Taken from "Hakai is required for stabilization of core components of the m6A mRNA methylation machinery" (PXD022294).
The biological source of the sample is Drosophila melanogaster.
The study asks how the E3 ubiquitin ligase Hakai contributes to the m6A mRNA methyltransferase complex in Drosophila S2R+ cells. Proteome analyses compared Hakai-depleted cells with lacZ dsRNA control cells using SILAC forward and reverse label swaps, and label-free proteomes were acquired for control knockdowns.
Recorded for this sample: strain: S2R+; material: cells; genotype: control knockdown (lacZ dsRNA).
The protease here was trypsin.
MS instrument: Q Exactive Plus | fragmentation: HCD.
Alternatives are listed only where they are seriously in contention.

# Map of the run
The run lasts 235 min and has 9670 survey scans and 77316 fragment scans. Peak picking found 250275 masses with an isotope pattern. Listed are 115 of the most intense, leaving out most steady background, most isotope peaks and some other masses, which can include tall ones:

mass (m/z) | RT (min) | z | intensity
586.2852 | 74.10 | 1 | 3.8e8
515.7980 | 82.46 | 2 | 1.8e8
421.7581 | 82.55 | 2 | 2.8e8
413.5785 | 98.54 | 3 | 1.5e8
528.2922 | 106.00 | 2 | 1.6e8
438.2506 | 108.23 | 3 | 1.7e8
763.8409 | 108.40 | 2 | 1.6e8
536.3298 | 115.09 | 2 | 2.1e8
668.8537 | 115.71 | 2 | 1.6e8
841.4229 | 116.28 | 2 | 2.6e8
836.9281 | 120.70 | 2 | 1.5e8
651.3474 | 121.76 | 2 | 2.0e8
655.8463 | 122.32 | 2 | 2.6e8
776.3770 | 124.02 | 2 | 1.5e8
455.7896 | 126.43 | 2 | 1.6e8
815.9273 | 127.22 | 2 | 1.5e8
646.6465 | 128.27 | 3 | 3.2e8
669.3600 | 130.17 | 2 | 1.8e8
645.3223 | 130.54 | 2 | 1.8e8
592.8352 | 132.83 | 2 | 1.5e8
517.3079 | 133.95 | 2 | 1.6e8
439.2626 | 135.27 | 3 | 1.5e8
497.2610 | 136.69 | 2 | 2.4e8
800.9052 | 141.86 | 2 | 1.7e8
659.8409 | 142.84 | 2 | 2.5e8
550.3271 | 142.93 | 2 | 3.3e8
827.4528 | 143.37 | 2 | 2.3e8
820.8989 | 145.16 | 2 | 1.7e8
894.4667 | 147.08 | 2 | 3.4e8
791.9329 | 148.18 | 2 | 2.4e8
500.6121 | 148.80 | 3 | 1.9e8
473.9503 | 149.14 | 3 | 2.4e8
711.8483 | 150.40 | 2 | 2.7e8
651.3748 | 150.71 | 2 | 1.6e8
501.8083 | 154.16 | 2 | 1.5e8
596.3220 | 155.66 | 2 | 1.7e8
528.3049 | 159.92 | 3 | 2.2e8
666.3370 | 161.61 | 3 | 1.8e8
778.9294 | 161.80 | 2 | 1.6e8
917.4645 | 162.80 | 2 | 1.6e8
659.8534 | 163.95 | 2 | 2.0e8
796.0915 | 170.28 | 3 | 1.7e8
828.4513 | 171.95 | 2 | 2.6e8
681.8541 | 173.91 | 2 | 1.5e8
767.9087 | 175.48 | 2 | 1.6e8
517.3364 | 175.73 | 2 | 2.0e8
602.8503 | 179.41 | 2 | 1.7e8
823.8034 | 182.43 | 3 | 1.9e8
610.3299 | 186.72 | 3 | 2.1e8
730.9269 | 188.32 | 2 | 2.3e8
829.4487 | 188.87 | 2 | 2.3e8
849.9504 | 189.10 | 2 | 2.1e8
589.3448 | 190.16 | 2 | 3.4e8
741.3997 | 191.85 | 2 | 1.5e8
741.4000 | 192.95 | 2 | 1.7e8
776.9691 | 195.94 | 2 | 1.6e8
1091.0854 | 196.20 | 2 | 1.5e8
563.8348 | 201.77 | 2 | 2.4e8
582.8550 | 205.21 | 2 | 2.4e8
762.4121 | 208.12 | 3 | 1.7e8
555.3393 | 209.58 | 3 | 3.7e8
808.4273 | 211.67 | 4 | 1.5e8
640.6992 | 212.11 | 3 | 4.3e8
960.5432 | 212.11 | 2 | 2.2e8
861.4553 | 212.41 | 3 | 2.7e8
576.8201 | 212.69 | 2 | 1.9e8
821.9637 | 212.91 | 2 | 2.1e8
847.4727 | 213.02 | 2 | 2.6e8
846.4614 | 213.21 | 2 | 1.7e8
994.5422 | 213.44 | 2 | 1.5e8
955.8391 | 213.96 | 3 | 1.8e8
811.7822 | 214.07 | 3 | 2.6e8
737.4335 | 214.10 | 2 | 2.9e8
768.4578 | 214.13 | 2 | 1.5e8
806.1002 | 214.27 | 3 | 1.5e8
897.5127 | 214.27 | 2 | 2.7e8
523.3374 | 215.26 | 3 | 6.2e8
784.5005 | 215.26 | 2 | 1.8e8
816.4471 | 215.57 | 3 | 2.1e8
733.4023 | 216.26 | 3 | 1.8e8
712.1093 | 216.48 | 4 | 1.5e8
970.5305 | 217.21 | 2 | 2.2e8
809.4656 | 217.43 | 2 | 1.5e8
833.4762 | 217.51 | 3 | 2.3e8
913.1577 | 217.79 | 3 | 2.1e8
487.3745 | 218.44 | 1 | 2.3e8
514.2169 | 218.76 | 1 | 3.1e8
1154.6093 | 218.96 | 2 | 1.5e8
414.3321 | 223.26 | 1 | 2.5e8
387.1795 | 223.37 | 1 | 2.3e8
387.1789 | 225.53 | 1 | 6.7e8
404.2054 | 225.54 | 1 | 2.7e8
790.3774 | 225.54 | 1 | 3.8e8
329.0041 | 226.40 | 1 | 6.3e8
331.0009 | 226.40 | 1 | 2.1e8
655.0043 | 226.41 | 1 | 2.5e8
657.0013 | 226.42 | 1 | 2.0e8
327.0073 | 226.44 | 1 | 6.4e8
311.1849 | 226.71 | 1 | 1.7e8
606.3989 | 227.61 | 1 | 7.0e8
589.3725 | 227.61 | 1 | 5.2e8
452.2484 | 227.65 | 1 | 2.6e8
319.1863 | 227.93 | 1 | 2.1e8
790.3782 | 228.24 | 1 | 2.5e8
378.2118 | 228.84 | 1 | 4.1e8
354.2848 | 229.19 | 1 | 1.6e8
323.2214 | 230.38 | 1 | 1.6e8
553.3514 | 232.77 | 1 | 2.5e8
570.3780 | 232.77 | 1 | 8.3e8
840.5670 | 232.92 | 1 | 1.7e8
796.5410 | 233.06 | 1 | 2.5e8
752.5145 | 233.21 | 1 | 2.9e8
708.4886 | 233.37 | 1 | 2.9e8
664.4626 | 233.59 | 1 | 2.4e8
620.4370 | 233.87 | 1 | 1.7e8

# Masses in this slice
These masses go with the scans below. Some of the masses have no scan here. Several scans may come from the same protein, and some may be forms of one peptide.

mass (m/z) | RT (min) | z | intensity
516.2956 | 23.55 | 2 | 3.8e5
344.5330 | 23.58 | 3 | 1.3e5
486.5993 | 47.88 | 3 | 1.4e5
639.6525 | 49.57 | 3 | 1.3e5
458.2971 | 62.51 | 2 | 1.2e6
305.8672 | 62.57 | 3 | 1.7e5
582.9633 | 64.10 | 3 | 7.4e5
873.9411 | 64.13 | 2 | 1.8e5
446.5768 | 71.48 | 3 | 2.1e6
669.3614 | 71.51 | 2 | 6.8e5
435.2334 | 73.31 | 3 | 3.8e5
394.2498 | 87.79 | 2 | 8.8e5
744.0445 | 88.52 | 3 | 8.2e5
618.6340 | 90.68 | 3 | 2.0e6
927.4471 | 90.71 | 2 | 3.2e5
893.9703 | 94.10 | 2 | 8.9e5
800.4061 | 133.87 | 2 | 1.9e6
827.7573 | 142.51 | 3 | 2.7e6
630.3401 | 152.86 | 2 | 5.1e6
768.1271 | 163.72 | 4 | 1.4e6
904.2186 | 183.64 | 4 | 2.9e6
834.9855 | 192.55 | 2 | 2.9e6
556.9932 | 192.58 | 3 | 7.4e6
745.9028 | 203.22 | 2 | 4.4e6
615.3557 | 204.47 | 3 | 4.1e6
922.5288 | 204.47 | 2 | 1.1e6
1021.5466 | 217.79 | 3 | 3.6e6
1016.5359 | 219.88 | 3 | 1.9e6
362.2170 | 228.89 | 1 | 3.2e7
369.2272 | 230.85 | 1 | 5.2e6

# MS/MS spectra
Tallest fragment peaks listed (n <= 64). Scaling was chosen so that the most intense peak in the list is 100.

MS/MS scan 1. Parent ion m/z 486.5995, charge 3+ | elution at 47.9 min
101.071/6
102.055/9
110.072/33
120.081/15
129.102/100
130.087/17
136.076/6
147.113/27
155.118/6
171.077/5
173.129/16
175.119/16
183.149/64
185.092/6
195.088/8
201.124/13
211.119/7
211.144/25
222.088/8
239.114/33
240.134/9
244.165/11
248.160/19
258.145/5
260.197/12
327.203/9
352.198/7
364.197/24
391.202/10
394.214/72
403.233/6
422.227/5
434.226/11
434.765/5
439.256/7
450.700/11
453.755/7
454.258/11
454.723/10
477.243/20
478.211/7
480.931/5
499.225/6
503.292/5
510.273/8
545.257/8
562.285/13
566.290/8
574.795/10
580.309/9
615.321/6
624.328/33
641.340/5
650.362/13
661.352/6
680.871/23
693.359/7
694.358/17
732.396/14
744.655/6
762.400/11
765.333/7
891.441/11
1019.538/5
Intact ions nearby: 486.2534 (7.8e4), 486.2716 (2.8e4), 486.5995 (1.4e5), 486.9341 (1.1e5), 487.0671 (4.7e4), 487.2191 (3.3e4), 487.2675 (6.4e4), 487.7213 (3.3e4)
Potential peptides:
1. PIVEKETVQGETK: 99%
Annotated peaks: 101.071 imm. Q; 102.055 imm. E; 129.102 y1-H2O+; 130.087 y1-NH3+; 147.113 y1+; 183.149 a2+; 211.144 b2+; 248.160 y2+; 434.226 y4+; 439.256 b4+; 510.273 y9++; 545.257 y5-NH3+; 562.285 y5+; 574.795 y10++; 615.321 y11-H2O++; 624.328 y11++; 661.352 y6+; 680.871 y12++; 762.400 y7+; 891.441 y8+; 1019.538 y9+

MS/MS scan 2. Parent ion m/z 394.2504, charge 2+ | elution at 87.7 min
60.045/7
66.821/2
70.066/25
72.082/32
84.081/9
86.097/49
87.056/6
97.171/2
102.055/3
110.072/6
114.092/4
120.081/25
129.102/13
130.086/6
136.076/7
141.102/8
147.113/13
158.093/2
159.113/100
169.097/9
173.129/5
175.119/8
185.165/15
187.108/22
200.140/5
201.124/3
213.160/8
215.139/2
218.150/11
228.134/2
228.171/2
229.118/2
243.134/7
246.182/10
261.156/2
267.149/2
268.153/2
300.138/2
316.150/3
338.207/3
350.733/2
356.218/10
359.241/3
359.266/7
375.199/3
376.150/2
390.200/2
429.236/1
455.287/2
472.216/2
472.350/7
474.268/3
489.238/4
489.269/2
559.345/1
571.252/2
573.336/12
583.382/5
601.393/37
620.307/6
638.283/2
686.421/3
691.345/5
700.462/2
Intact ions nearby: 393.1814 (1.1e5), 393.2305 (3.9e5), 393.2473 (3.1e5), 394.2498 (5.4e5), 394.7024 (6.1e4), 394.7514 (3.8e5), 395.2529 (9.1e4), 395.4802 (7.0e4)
Potential peptides:
1. SVEILVK: 99%
Annotated peaks: 60.045 a1+; 72.082 imm. V; 84.081 imm. K-NH3; 86.097 imm. L/I; 102.055 imm. E; 129.102 y1-H2O+; 130.086 y1-NH3+; 147.113 y1+; 159.113 a2+; 169.097 b2-H2O+; 185.165 int LV-CO; 187.108 b2+; 201.124 int VE-CO; 213.160 int LV; 215.139 int EI-CO; 228.171 y2-H2O+; 229.118 int VE; 243.134 int EI; 246.182 y2+; 316.150 b3+; 338.207 int EIL-H2O; 350.733 y6++; 356.218 int EIL; 359.266 y3+; 429.236 b4+; 455.287 int VEIL; 472.350 y4+; 583.382 y5-H2O+; 601.393 y5+; 700.462 y6+

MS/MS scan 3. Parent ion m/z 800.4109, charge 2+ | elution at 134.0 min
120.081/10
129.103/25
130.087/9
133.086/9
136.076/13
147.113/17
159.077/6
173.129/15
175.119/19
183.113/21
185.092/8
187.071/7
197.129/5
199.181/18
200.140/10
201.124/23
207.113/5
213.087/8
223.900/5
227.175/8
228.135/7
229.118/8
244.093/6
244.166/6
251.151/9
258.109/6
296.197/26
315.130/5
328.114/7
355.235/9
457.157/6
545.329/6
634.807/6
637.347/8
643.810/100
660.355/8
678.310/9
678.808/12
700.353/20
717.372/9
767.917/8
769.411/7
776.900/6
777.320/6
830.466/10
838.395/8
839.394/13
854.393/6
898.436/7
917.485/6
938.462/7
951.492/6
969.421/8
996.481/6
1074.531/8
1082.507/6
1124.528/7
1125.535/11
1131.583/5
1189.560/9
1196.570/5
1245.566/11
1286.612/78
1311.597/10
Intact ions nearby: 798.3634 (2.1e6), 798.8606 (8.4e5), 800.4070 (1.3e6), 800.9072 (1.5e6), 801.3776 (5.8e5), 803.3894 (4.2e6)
Potential peptides:
1. VTIPDDEGIDEVAVK: 99%
Annotated peaks: 129.103 y1-H2O+; 130.087 y1-NH3+; 147.113 y1+; 159.077 int EG-CO; 173.129 a2+; 183.113 b2-H2O+; 185.092 int PD-CO; 187.071 int EG; 201.124 b2+; 213.087 int PD; 229.118 int ID; 296.197 b3-H2O+; 328.114 int PDD; 457.157 int PDDE; 545.329 y5+; 634.807 y12-H2O++; 643.810 y12++; 660.355 y6+; 700.353 y13++; 830.466 y8+; 1074.531 y10+; 1189.560 y11+; 1286.612 y12+

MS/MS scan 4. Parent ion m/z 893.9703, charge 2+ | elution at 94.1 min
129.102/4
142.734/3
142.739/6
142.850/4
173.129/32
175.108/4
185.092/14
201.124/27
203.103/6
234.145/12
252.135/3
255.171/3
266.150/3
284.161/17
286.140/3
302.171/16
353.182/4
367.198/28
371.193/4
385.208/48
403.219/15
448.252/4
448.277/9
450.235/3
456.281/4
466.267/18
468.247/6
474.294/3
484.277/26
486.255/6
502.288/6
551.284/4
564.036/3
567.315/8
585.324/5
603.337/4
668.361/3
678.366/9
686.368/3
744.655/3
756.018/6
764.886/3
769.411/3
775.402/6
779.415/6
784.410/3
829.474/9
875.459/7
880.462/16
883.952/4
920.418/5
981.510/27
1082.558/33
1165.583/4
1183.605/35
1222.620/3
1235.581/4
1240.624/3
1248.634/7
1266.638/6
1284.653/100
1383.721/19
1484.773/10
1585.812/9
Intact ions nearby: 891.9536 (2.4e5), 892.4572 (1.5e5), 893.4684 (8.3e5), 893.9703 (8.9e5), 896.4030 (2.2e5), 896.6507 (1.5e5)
Potential peptides:
1. SITTVTTTTTTTETISK at M+1: 99%
Annotated peaks: 129.102 y1-H2O+; 173.129 a2+; 175.108 int TT-CO; 185.092 int TT-H2O; 201.124 b2+; 203.103 int TT; 234.145 y2+; 284.161 b3-H2O+; 302.171 b3+; 385.208 b4-H2O+; 403.219 b4+; 448.277 y4+; 474.294 a5+; 484.277 b5-H2O+; 502.288 b5+; 585.324 b6-H2O+; 603.337 b6+; 678.366 y6+; 686.368 b7-H2O+; 779.415 y7+; 784.410 y15-H2O++; 880.462 y8+; 981.510 y9+; 1082.558 y10+; 1183.605 y11+; 1266.638 y12-H2O+; 1284.653 y12+; 1383.721 y13+; 1484.773 y14+; 1585.812 y15+

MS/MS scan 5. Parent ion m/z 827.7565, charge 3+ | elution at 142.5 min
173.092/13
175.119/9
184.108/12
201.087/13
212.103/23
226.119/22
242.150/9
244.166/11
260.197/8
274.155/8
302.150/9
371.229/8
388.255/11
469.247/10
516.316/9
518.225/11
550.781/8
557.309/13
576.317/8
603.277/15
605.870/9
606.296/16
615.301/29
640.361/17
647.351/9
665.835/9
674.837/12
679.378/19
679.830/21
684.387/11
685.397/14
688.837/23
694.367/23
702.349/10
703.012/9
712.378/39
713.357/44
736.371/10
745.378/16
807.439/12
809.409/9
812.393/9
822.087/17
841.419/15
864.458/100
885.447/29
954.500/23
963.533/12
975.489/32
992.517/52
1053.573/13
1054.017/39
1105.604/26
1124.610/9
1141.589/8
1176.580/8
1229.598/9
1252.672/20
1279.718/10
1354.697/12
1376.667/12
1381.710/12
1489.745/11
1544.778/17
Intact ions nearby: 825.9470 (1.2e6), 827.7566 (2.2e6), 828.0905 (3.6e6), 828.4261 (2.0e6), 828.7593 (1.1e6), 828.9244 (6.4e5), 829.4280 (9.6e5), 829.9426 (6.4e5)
Potential peptides:
1. EAFKVHPQYEFLQGQYQQLK: 99%
Annotated peaks: 173.092 a2+; 201.087 b2+; 226.119 int PQ; 242.150 int LQ; 260.197 y2+; 371.229 y3-NH3+; 388.255 y3+; 469.247 b8++; 516.316 y4+; 518.225 int PQYE; 550.781 b9++; 557.309 b5-H2O+; 606.296 b10-H2O++; 615.301 b10++; 679.378 y5+; 679.830 b11-H2O++; 684.387 a6+; 688.837 b11++; 694.367 b6-H2O+; 712.378 b6+; 736.371 b12-H2O++; 745.378 b12++; 807.439 y6+; 809.409 b13++; 822.087 prec-NH3+++; 864.458 y7+; 885.447 y14++; 975.489 y8-NH3+; 992.517 y8+; 1105.604 y9+; 1229.598 b10+; 1252.672 y10+; 1376.667 b11+; 1381.710 y11+; 1489.745 b12+; 1544.778 y12+

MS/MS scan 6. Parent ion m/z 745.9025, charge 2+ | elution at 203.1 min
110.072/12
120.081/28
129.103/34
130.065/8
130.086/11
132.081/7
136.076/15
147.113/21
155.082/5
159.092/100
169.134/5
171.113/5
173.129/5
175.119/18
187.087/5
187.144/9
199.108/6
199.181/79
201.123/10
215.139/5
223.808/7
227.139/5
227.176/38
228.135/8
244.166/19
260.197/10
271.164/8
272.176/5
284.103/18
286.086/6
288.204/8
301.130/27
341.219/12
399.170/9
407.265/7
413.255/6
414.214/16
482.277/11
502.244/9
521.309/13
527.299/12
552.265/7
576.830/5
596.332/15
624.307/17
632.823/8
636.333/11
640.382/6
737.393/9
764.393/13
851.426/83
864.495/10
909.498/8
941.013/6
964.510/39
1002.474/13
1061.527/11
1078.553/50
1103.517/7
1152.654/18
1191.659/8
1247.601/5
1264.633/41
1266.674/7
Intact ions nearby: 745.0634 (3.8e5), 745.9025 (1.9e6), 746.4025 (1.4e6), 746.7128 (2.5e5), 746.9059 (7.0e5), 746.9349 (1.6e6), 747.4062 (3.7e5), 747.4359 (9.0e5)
Potential peptides:
1. LLWNLSQDNFLK: 99%
Annotated peaks: 120.081 imm. F; 129.103 y1-H2O+; 130.086 y1-NH3+; 147.113 y1+; 159.092 imm. W; 173.129 int LS-CO; 199.181 a2+; 201.123 int LS; 227.176 b2+; 228.135 int NL; 260.197 y2+; 301.130 int WN; 407.265 y3+; 413.255 b3+; 414.214 int LWN; 521.309 y4+; 527.299 b4+; 624.307 y10-NH3++; 632.823 y10++; 636.333 y5+; 640.382 b5+; 737.393 prec-NH3++; 764.393 y6+; 851.426 y7+; 964.510 y8+; 1061.527 y9-NH3+; 1078.553 y9+; 1247.601 y10-NH3+; 1264.633 y10+

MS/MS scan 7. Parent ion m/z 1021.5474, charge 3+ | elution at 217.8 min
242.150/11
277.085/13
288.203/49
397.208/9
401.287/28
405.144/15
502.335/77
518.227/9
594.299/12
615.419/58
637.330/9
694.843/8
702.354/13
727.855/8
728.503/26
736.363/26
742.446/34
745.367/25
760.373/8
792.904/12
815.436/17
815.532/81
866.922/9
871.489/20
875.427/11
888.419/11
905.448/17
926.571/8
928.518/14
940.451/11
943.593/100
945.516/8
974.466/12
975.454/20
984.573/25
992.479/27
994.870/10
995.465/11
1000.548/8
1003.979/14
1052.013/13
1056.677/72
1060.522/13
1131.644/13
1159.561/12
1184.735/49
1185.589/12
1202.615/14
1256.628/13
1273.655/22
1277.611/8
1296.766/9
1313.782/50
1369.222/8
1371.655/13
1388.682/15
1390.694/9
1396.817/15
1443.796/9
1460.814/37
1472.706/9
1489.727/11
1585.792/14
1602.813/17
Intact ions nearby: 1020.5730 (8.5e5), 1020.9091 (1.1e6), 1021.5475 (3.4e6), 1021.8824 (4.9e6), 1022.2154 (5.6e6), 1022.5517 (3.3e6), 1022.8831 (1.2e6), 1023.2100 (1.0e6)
Potential peptides:
1. QLQSHPDVSPLADTLM[+15.9949]EQLQSIITILR: 99%
Annotated peaks: 242.150 b2+; 277.085 int M[+15.9949]E; 288.203 y2+; 397.208 int PLAD; 401.287 y3+; 405.144 int M[+15.9949]EQ; 502.335 y4+; 518.227 int LM[+15.9949]EQ; 594.299 b5+; 615.419 y5+; 637.330 b12++; 694.843 b13++; 728.503 y6+; 736.363 b14-H2O++; 745.367 b14++; 792.904 b15-H2O++; 815.532 y7+; 866.922 b16-NH3++; 875.427 b16++; 888.419 b8-NH3+; 905.448 b8+; 926.571 y8-NH3+; 943.593 y8+; 974.466 b9-H2O+; 975.454 b9-NH3+; 992.479 b9+; 995.465 b18-NH3++; 1003.979 b18++; 1052.013 b19-NH3++; 1056.677 y9+; 1060.522 b19++; 1159.561 b21-NH3++; 1184.735 y10+; 1185.589 b11-NH3+; 1202.615 b11+; 1256.628 b12-NH3+; 1273.655 b12+; 1313.782 y11+; 1371.655 b13-NH3+; 1388.682 b13+; 1396.817 y12-CH4SO+; 1443.796 y12-NH3+; 1460.814 y12+; 1472.706 b14-NH3+; 1489.727 b14+; 1585.792 b15-NH3+; 1602.813 b15+

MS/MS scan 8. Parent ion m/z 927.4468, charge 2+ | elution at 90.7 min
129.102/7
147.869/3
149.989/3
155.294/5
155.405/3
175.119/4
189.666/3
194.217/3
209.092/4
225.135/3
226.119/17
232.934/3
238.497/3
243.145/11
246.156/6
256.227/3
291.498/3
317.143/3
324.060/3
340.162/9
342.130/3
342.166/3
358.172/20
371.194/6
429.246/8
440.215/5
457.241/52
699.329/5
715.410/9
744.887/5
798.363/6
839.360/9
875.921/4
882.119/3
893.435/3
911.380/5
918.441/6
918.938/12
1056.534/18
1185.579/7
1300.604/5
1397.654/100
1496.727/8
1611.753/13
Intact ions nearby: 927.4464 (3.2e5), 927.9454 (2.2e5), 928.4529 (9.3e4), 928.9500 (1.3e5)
Potential peptides:
1. NKDVPDEPEDVQIEAR: 99%
Annotated peaks: 175.119 y1+; 225.135 b2-H2O+; 226.119 b2-NH3+; 243.145 b2+; 246.156 y2+; 340.162 b3-H2O+; 342.130 int PDE; 358.172 b3+; 371.194 int QIE; 429.246 a4+; 440.215 b4-NH3+; 457.241 b4+; 699.329 y12++; 715.410 y6+; 798.363 b7+; 918.441 prec-H2O++; 918.938 prec-NH3++; 1056.534 y9+; 1185.579 y10+; 1300.604 y11+; 1397.654 y12+; 1496.727 y13+; 1611.753 y14+

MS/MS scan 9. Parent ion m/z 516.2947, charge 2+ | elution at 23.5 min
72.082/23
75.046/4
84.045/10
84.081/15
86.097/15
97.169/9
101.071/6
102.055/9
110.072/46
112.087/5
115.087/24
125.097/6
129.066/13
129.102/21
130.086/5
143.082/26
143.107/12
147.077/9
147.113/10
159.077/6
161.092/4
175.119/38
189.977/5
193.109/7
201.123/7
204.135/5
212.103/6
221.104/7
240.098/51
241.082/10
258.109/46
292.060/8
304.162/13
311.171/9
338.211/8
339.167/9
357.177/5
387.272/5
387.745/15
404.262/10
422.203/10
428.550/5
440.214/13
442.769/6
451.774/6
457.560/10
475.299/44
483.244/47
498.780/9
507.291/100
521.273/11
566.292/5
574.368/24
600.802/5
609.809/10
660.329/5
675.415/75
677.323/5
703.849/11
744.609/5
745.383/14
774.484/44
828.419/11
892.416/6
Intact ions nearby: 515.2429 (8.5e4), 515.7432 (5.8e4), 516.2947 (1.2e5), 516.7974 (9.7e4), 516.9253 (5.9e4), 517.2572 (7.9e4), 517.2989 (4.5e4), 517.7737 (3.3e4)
Potential peptides:
1. EQVTVATKR: 99%
Annotated peaks: 72.082 imm. V; 84.045 imm. E-H2O; 84.081 imm. K-NH3; 101.071 imm. Q; 102.055 a1+; 112.087 imm. R-NH3; 175.119 y1+; 201.123 int VT; 240.098 b2-H2O+; 241.082 b2-NH3+; 258.109 b2+; 338.211 y6++; 339.167 b3-H2O+; 357.177 b3+; 387.745 y7++; 404.262 y3+; 440.214 b4-H2O+; 442.769 y8-H2O++; 451.774 y8++; 475.299 y4+; 507.291 prec-H2O++; 574.368 y5+; 675.415 y6+; 774.484 y7+

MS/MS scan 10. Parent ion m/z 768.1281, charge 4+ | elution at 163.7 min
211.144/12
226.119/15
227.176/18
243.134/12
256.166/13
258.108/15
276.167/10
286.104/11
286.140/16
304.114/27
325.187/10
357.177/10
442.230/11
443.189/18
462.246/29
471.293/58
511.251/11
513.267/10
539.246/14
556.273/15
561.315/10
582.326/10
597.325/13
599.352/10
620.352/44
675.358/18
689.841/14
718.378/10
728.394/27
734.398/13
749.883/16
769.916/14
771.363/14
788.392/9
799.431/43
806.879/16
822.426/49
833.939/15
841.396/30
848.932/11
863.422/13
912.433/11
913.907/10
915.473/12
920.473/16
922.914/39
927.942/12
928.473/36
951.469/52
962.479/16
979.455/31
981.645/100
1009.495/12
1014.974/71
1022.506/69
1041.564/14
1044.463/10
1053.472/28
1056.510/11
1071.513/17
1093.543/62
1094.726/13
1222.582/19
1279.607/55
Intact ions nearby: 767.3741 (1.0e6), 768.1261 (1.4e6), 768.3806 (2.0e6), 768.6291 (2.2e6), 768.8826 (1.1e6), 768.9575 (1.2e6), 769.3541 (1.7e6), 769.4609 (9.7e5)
Potential peptides:
1. STDLPGGVGHWRDDSTYLALEAEQPQVK: 90%
Annotated peaks: 286.104 b3-H2O+; 304.114 b3+; 325.187 int PQV; 471.293 y4+; 582.326 y5-NH3+; 599.352 y5+; 728.394 y6+; 799.431 y7+; 913.907 b17-H2O++; 922.914 b17++; 928.473 y8+; 979.455 b18++; 1014.974 b19++; 1041.564 y9+; 1071.513 b20++
Probably co-isolated: GVVGEAAEFNVWTR/2 at m/z 767.89, with 256.166 b3+; 276.167 y2+; 442.230 b5+; 462.246 y3+; 513.267 b6+; 561.315 y4+; 675.358 y5+; 822.426 y6+; 951.469 y7+; 1022.506 y8+; 1093.543 y9+; 1222.582 y10+; 1279.607 y11+

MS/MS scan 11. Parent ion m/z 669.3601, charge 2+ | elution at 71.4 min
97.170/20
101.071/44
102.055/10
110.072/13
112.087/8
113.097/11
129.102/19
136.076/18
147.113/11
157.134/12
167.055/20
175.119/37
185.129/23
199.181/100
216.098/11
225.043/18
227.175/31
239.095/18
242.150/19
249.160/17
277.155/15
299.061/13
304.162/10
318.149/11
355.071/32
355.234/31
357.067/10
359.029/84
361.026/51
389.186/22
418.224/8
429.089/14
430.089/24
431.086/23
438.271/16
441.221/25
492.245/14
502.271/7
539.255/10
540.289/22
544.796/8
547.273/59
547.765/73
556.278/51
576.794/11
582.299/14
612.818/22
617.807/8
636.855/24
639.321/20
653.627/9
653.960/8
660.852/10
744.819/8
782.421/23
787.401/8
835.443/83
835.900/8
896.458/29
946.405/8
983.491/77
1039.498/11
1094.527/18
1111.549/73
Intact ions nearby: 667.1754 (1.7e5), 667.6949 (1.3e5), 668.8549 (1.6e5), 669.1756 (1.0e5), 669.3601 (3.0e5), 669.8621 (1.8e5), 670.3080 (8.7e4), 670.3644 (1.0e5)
Potential peptides:
1. LIQSNLEVHER: 99%
Annotated peaks: 101.071 imm. Q; 102.055 imm. E; 110.072 imm. H; 112.087 imm. R-NH3; 175.119 y1+; 199.181 a2+; 216.098 int QS; 227.175 b2+; 242.150 int IQ; 304.162 y2+; 355.234 b3+; 441.221 y3+; 492.245 y8++; 540.289 y4+; 547.273 y9-H2O++; 547.765 y9-NH3++; 556.278 y9++; 612.818 y10++; 660.852 prec-NH3++; 782.421 y6+; 896.458 y7+; 983.491 y8+; 1094.527 y9-NH3+; 1111.549 y9+

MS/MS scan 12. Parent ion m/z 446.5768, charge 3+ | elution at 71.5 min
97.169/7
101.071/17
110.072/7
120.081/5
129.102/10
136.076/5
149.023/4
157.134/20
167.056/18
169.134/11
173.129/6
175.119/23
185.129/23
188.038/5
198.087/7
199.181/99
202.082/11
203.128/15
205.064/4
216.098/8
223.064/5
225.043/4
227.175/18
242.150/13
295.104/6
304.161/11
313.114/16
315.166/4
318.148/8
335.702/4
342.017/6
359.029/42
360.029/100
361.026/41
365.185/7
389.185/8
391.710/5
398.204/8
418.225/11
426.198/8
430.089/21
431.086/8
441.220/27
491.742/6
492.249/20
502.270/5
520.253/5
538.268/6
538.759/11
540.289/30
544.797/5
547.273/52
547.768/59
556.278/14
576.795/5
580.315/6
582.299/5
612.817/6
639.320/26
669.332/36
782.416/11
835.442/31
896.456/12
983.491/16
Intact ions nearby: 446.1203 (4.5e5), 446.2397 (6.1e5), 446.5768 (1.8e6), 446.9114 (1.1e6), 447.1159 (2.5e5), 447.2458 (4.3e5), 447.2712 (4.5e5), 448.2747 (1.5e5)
The same neutral mass as scan 11, at another charge and at about the same time. Shared peaks include scan 11's y3+, y4+, y6+, y7+, y8+, y8++, y9++ and y10++.
Potential peptides:
1. LIQSNLEVHER: 99%
Annotated peaks: 101.071 imm. Q; 110.072 imm. H; 175.119 y1+; 198.087 int QS-H2O; 199.181 a2+; 202.082 int SN; 216.098 int QS; 227.175 b2+; 242.150 int IQ; 304.161 y2+; 315.166 int SNL; 391.710 y6++; 441.220 y3+; 492.249 y8++; 540.289 y4+; 547.273 y9-H2O++; 547.768 y9-NH3++; 556.278 y9++; 612.817 y10++; 669.332 y5+; 782.416 y6+; 896.456 y7+; 983.491 y8+

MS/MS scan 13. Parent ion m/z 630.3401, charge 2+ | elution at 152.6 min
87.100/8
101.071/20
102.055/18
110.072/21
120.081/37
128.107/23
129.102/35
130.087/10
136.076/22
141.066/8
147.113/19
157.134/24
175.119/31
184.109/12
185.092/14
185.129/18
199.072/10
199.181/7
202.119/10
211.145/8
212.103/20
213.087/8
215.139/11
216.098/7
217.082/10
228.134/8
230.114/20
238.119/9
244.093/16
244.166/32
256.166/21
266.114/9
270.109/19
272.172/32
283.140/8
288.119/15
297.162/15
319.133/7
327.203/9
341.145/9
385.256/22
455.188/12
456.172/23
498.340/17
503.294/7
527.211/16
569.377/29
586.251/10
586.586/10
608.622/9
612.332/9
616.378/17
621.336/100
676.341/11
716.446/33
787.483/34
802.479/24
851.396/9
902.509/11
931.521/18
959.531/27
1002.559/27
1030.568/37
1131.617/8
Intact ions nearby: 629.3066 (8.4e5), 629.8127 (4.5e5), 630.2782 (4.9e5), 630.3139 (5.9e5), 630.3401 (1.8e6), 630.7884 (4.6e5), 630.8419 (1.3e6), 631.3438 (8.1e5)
Potential peptides:
1. QTAGDAFALLPR: 99%
Annotated peaks: 101.071 a1+; 120.081 imm. F; 157.134 int AL-CO; 175.119 y1+; 185.129 int AL; 202.119 a2+; 211.145 int LP; 212.103 b2-H2O+; 213.087 b2-NH3+; 230.114 b2+; 244.093 int AGD; 272.172 y2+; 283.140 b3-H2O+; 341.145 b4-NH3+; 385.256 y3+; 455.188 b5-H2O+; 456.172 b5-NH3+; 498.340 y4+; 527.211 b6-NH3+; 569.377 y5+; 621.336 prec-H2O++; 716.446 y6+; 787.483 y7+; 902.509 y8+; 959.531 y9+; 1030.568 y10+; 1131.617 y11+
Probably co-isolated: AAIAESVLNLTR/2 at m/z 629.36, with 256.166 b3+; 327.203 b4+; 503.294 y4+; 616.378 y5+; 802.479 y7+; 931.521 y8+; 1002.559 y9+

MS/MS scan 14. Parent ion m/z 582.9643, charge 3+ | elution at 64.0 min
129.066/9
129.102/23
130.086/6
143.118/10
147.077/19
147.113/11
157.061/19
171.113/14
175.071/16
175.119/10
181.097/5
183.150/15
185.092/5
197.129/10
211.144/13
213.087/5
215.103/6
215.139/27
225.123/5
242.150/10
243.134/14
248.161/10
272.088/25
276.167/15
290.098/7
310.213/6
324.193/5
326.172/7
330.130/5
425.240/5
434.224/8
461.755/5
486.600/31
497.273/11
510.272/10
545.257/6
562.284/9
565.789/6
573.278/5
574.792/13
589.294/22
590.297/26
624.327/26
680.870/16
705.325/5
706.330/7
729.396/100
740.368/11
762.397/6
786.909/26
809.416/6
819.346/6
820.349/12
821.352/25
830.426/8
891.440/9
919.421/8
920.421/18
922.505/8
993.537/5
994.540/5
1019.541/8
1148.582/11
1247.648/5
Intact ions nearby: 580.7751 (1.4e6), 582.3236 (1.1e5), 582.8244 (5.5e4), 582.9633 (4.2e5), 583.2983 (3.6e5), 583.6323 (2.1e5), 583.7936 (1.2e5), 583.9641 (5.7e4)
Compared with scan 1, this peptide measures about 289.09 Da heavier. Recurring here: that scan's y5+, y7+, y8+, y9+, y9++, y10++, y11++ and y12++.
Potential peptides:
1. SSDPIVEKETVQGETK: 99%
Annotated peaks: 129.102 y1-H2O+; 130.086 y1-NH3+; 147.077 a2+; 147.113 y1+; 157.061 b2-H2O+; 175.071 b2+; 183.150 int PI-CO; 185.092 int DP-CO; 211.144 int PI; 213.087 int DP; 248.161 y2+; 272.088 b3-H2O+; 290.098 b3+; 310.213 int PIV; 326.172 int DPI; 425.240 int DPIV; 434.224 y4+; 486.600 y13+++; 510.272 y9++; 545.257 y5-NH3+; 562.284 y5+; 565.789 y10-H2O++; 574.792 y10++; 624.327 y11++; 680.870 y12++; 729.396 y13++; 762.397 y7+; 786.909 y14++; 830.426 y15++; 891.440 y8+; 1019.541 y9+; 1148.582 y10+; 1247.648 y11+

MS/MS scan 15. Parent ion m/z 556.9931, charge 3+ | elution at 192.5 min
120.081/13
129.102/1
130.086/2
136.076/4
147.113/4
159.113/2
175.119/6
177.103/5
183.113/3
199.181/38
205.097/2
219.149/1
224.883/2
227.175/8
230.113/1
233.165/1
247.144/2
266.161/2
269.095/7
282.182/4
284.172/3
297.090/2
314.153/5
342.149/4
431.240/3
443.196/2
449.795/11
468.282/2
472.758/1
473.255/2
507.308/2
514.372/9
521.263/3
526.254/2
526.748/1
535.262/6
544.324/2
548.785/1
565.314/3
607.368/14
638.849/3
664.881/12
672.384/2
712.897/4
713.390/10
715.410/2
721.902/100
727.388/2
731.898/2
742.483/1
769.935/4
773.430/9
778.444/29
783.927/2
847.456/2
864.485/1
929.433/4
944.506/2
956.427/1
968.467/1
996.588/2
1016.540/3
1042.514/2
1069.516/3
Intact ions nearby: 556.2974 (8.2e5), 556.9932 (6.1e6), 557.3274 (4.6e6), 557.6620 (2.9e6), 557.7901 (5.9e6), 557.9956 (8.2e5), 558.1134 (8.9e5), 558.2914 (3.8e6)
Potential peptides:
1. LLNDTVDRIDLLLR: 99%
Annotated peaks: 175.119 y1+; 199.181 a2+; 227.175 b2+; 449.795 y7++; 507.308 y8++; 514.372 y4+; 607.368 y10++; 664.881 y11++; 712.897 y12-H2O++; 713.390 y12-NH3++; 721.902 y12++; 742.483 y6+; 769.935 y13-NH3++; 778.444 y13++; 996.588 y8-NH3+

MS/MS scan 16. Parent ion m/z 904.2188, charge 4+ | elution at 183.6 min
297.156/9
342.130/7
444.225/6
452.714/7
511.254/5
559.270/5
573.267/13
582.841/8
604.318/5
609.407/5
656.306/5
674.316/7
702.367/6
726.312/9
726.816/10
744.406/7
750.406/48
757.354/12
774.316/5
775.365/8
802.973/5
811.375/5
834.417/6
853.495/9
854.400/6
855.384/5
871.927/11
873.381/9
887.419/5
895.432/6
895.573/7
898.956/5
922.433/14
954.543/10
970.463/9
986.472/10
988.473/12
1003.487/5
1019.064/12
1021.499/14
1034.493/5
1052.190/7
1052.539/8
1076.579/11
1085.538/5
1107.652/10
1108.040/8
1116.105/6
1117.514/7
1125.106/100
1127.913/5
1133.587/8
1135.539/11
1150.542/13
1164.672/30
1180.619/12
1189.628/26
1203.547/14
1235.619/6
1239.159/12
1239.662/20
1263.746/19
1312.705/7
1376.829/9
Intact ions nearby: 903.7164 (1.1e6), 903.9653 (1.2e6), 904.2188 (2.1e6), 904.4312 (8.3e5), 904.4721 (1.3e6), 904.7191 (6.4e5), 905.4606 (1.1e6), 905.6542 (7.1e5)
Potential peptides:
1. NVPQAFETTFVEPDETTTEVIVGPDGTKHIVLK at M+2: 99%
Annotated peaks: 297.156 int PQA; 342.130 int EPD; 444.225 int PQAF; 573.267 int PQAFE; 582.841 y11++; 609.407 y5+; 674.316 int PQAFET; 750.406 y21+++; 802.973 y15++; 853.495 y16++; 887.419 b8+; 895.573 y8+; 954.543 y18++; 970.463 b9-H2O+; 988.473 b9+; 1019.064 y19++; 1076.579 y20++; 1107.652 y10+; 1116.105 y21-H2O++; 1125.106 y21++; 1133.587 y31+++; 1135.539 b10+; 1164.672 y11+; 1180.619 y22-H2O++; 1189.628 y22++; 1239.159 y23++; 1239.662 y23++ iso1; 1263.746 y12+; 1312.705 y24++; 1376.829 y13+

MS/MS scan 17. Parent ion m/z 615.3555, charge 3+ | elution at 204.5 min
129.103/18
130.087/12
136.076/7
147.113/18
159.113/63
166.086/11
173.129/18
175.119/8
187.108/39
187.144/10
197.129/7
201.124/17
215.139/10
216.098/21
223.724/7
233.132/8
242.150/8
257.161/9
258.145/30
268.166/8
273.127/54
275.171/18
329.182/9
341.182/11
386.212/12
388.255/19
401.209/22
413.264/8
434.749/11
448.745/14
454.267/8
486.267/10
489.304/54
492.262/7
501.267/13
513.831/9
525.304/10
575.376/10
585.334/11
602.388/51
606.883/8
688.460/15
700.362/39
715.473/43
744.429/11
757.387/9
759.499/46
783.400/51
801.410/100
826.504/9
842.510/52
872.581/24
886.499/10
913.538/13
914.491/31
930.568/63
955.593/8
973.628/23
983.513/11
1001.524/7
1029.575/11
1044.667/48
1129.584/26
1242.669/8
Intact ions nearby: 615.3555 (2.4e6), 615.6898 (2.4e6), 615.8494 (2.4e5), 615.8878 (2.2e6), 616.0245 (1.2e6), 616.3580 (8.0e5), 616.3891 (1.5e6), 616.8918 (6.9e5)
Potential peptides:
1. TRIDVDTISQLLTLQK: 99%
Annotated peaks: 129.103 y1-H2O+; 130.087 y1-NH3+; 147.113 y1+; 173.129 int IS-CO; 187.144 int TI-CO; 197.129 int TI-H2O; 201.124 int IS; 215.139 int TI; 216.098 int SQ; 242.150 int QL; 257.161 y2-H2O+; 258.145 y2-NH3+; 275.171 y2+; 329.182 int ISQ; 388.255 y3+; 401.209 b7++; 413.264 y7-H2O++; 448.745 b8-H2O++; 486.267 b4+; 489.304 y4+; 492.262 b9-H2O++; 501.267 b9++; 585.334 b5+; 602.388 y5+; 700.362 b6+; 715.473 y6+; 783.400 b7-H2O+; 801.410 b7+; 826.504 y7-NH3+; 886.499 a8+; 913.538 y8-NH3+; 914.491 b8+; 930.568 y8+; 983.513 b9-H2O+; 1001.524 b9+; 1129.584 b10+; 1242.669 b11+
Probably co-isolated: SVATLAITTLLK/2 at m/z 615.89, with 187.108 b2+; 575.376 y5+; 688.460 y6+; 759.499 y7+; 872.581 y8+; 973.628 y9+; 1044.667 y10+

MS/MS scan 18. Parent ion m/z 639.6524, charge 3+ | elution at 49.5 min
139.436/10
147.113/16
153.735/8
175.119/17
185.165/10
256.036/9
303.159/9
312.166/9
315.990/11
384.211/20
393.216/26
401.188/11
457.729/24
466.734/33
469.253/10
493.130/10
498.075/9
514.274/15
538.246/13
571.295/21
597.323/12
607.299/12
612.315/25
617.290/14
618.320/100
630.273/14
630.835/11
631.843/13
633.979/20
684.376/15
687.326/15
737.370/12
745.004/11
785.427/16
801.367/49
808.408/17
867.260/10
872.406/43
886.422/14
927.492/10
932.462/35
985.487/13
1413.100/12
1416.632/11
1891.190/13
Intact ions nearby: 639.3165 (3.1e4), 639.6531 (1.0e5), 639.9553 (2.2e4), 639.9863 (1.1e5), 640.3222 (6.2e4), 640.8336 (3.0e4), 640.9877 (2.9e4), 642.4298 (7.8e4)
Potential peptides:
1. RTQQGITM[+15.9949]IANAM[+15.9949]HGQK: 99%
Annotated peaks: 147.113 y1+; 384.211 b7-H2O++; 393.216 b7++; 401.188 y7++; 457.729 b8-H2O++; 466.734 b8++; 469.253 y4+; 514.274 b4+; 571.295 b5+; 607.299 b11-NH3++; 617.290 y11++; 618.320 prec-CH4SO+++; 633.979 prec-NH3+++; 684.376 b6+; 687.326 y6+; 737.370 y7-CH4SO+; 785.427 b7+; 801.367 y7+; 808.408 y8-CH4SO+; 872.406 y8+; 932.462 b8+; 985.487 y9+

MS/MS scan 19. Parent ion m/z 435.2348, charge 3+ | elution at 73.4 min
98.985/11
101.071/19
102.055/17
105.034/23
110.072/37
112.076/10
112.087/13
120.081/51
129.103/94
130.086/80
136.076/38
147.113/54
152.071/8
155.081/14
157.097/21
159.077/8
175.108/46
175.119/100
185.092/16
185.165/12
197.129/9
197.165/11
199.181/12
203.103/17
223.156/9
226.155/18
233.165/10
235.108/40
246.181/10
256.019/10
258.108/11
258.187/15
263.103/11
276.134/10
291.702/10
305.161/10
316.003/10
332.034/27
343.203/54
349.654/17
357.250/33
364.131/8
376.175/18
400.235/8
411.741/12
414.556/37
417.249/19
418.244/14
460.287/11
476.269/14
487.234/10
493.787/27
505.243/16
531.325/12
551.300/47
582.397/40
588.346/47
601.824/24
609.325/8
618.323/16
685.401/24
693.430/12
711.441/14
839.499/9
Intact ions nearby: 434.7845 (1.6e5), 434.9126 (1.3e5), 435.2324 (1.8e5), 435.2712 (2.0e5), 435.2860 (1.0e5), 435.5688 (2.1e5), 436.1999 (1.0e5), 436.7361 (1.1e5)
Potential peptides:
1. TTDFQEPKPLK: 99%
Annotated peaks: 101.071 imm. Q; 102.055 imm. E; 120.081 imm. F; 129.103 y1-H2O+; 130.086 y1-NH3+; 147.113 y1+; 175.108 a2+; 185.092 b2-H2O+; 203.103 b2+; 291.702 y5++; 357.250 y3+; 411.741 y7-NH3++; 493.787 y8++; 551.300 y9++; 582.397 y5+; 601.824 y10++; 693.430 y6-H2O+; 711.441 y6+; 839.499 y7+

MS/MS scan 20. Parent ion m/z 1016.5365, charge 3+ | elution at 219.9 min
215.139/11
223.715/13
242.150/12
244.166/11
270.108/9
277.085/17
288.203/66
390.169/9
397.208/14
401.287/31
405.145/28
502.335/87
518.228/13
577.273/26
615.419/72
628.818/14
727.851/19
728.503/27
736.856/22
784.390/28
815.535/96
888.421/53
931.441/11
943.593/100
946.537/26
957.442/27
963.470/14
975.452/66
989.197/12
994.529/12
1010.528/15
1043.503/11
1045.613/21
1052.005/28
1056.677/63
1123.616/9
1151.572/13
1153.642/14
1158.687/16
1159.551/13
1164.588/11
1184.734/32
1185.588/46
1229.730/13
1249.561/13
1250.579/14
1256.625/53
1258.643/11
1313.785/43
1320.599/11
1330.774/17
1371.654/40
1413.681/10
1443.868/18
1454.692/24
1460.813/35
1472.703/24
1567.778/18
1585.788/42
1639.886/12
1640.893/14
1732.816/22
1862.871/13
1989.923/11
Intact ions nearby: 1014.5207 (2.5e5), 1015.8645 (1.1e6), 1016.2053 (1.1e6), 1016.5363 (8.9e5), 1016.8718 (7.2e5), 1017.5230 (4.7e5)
Potential peptides:
1. Q[+0.9840]LQSHPDVSPLADTLMEQLQSIITILR: 40%
2. QLQ[+0.9840]SHPDVSPLADTLMEQLQSIITILR: 40%
Annotated peaks for the first candidate: 215.139 a2+; 242.150 int LQ; 288.203 y2+; 397.208 int PLAD; 401.287 y3+; 502.335 y4+; 577.273 b5-H2O+; 615.419 y5+; 628.818 b12-H2O++; 728.503 y6+; 736.856 b14-H2O++; 815.535 y7+; 888.421 b8-H2O+; 943.593 y8+; 975.452 b9-H2O+; 1010.528 prec-H2O+++; 1056.677 y9+; 1184.734 y10+; 1185.588 b11-H2O+; 1256.625 b12-H2O+; 1313.785 y11+; 1371.654 b13-H2O+; 1472.703 b14-H2O+; 1585.788 b15-H2O+

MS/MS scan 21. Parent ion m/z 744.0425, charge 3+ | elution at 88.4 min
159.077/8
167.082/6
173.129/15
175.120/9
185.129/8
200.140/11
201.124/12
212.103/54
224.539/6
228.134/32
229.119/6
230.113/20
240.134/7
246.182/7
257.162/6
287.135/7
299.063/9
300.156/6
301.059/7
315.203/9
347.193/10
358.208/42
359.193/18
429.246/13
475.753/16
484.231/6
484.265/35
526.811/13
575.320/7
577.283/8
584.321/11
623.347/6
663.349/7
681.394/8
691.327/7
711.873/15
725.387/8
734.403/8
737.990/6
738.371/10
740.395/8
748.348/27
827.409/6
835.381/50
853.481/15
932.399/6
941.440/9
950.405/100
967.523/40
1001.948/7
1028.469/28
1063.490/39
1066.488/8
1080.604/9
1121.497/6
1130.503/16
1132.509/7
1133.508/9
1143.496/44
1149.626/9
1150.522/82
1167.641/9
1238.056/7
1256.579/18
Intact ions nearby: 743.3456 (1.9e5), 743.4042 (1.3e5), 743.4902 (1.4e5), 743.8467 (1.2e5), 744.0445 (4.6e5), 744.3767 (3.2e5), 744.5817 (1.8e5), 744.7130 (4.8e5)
Potential peptides:
1. VQKPVETANISIDSGNTEAEK: 99%
Annotated peaks: 173.129 int IS-CO; 200.140 a2+; 201.124 int IS; 228.134 b2+; 229.119 int VE; 257.162 int QK; 287.135 int TAN; 347.193 y3+; 475.753 b9-NH3++; 484.265 b9++; 575.320 b11-H2O++; 577.283 y5+; 584.321 b11++; 681.394 b6+; 691.327 y6+; 738.371 prec-NH3+++; 748.348 y7+; 835.381 y8+; 853.481 b8+; 932.399 y9-H2O+; 950.405 y9+; 967.523 b9+; 1063.490 y10+; 1080.604 b10+; 1132.509 y11-H2O+; 1133.508 y11-H2O+ iso1; 1149.626 b11-H2O+; 1150.522 y11+; 1167.641 b11+

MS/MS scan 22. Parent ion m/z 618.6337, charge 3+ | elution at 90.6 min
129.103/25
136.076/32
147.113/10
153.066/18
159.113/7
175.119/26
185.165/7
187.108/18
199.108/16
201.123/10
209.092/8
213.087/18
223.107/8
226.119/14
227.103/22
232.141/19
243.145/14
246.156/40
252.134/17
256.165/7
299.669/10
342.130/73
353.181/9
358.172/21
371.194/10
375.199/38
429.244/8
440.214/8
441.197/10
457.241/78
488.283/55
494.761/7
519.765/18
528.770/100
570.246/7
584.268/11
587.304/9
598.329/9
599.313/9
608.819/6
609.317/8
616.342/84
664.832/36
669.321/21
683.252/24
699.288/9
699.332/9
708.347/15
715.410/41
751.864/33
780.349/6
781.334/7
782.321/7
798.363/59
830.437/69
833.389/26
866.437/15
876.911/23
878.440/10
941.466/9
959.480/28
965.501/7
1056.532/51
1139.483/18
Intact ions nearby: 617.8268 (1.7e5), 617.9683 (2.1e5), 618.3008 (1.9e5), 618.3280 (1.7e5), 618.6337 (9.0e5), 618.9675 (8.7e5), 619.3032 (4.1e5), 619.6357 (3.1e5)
Same neutral mass as scan 8, at another charge and at about the same time. Shared peaks include that scan's b3+, b4+, b7+, y1+, y2+, y6+, y9+ and y12++.
Potential peptides:
1. NKDVPDEPEDVQIEAR: 99%
Annotated peaks: 175.119 y1+; 199.108 int EP-CO; 209.092 int EP-H2O; 213.087 int PD; 226.119 b2-NH3+; 227.103 int EP; 243.145 b2+; 246.156 y2+; 299.669 y5-H2O++; 342.130 int PDE; 353.181 int QIE-H2O; 358.172 b3+; 371.194 int QIE; 375.199 y3+; 429.244 a4+; 440.214 b4-NH3+; 441.197 int VPDE; 457.241 b4+; 488.283 y4+; 519.765 y9-H2O++; 528.770 y9++; 570.246 b10++; 598.329 y5-H2O+; 599.313 y5-NH3+; 616.342 y5+; 669.321 b6+; 683.252 int PDEPED; 699.332 y12++; 715.410 y6+; 780.349 b7-H2O+; 781.334 b7-NH3+; 798.363 b7+; 830.437 y7+; 941.466 y8-H2O+; 959.480 y8+; 1056.532 y9+; 1139.483 b10+

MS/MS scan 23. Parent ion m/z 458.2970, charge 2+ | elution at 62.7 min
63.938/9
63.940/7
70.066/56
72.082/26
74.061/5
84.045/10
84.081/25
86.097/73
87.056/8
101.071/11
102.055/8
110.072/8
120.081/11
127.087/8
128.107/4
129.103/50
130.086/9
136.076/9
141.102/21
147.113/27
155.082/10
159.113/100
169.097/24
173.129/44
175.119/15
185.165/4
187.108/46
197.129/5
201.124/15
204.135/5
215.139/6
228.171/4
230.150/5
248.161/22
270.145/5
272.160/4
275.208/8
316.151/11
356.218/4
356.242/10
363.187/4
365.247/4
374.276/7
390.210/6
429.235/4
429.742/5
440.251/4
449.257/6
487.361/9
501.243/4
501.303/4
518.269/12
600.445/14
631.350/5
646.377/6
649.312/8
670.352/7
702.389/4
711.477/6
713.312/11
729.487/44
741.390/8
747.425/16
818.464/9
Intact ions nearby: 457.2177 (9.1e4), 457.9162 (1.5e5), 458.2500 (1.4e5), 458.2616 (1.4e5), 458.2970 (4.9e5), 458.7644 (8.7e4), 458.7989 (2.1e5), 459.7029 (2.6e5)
Relative to scan 2, this peptide measures about 128.09 Da heavier. Shared peaks include that scan's b2+, b3+, b4+ and y1+. Moved by the same mass: scan 2's y2+ to 374.276 (y3+ here), y3+ to 487.361 (y4+ here), y4+ to 600.445 (y5+ here), y5+ to 729.487 (y6+ here).
Potential peptides:
1. SVEILVKK: 99%
Annotated peaks: 72.082 imm. V; 84.045 imm. E-H2O; 84.081 imm. K-NH3; 86.097 imm. L/I; 102.055 imm. E; 129.103 y1-H2O+; 130.086 y1-NH3+; 147.113 y1+; 159.113 a2+; 169.097 b2-H2O+; 187.108 b2+; 228.171 int VK; 275.208 y2+; 316.151 b3+; 356.218 int EIL; 356.242 y6-H2O++; 365.247 y6++; 374.276 y3+; 429.235 b4+; 487.361 y4+; 600.445 y5+; 711.477 y6-H2O+; 729.487 y6+

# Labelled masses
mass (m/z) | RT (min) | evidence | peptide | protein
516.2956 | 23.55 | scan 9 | EQVTVATKR | Msp300
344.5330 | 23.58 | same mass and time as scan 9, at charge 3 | EQVTVATKR | Msp300
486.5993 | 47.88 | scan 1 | PIVEKETVQGETK | Msp300
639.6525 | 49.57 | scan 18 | RTQQGITM[+15.9949]IANAM[+15.9949]HGQK | Msp300
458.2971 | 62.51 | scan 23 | SVEILVKK | Msp300
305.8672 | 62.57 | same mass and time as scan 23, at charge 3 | SVEILVKK | Msp300
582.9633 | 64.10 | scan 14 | SSDPIVEKETVQGETK | Msp300
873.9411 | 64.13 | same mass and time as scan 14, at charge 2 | SSDPIVEKETVQGETK | Msp300
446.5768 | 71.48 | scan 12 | LIQSNLEVHER | Msp300
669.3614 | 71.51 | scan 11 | LIQSNLEVHER | Msp300
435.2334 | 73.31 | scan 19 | TTDFQEPKPLK | Msp300
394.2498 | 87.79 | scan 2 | SVEILVK | Msp300
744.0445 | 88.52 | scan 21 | VQKPVETANISIDSGNTEAEK | Msp300
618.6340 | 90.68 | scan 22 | NKDVPDEPEDVQIEAR | Msp300
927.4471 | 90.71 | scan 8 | NKDVPDEPEDVQIEAR | Msp300
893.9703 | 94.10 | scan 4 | SITTVTTTTTTTETISK at M+1 | Msp300
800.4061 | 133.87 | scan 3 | VTIPDDEGIDEVAVK | Msp300
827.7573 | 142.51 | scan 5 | EAFKVHPQYEFLQGQYQQLK | Msp300
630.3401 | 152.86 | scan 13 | QTAGDAFALLPR | Msp300
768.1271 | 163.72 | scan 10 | STDLPGGVGHWRDDSTYLALEAEQPQVK | Msp300
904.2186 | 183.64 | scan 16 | NVPQAFETTFVEPDETTTEVIVGPDGTKHIVLK at M+2 | Msp300
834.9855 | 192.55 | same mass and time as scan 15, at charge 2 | LLNDTVDRIDLLLR | Msp300
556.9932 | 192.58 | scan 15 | LLNDTVDRIDLLLR | Msp300
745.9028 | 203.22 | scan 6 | LLWNLSQDNFLK | Msp300
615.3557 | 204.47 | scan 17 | TRIDVDTISQLLTLQK | Msp300
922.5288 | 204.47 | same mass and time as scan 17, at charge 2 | TRIDVDTISQLLTLQK | Msp300
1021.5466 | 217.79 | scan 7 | QLQSHPDVSPLADTLM[+15.9949]EQLQSIITILR | Msp300
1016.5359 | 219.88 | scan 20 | Q[+0.9840]LQSHPDVSPLADTLMEQLQSIITILR (uncertain) | Msp300
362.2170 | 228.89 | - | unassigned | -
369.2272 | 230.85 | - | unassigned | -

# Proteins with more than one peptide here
- Scans 1, 2, 3, 4, 5, 6, 7, 8, 9, 10, 11, 12, 13, 14, 15, 16, 17, 18, 19, 20, 21, 22 and 23: 20 peptides of Muscle-specific protein 300 kDa, isoform G (Msp300, M9MRJ4). These scans cover residues 8318-8334, 8713-8733, 8787-8801, 8844-8854, 8926-8945, 8999-9038, 9067-9078, 9085-9096, 9300-9327, 9579-9589, 9610-9640, 9713-9748, 9889-9904 and 9923-9955 of its 13540 residues.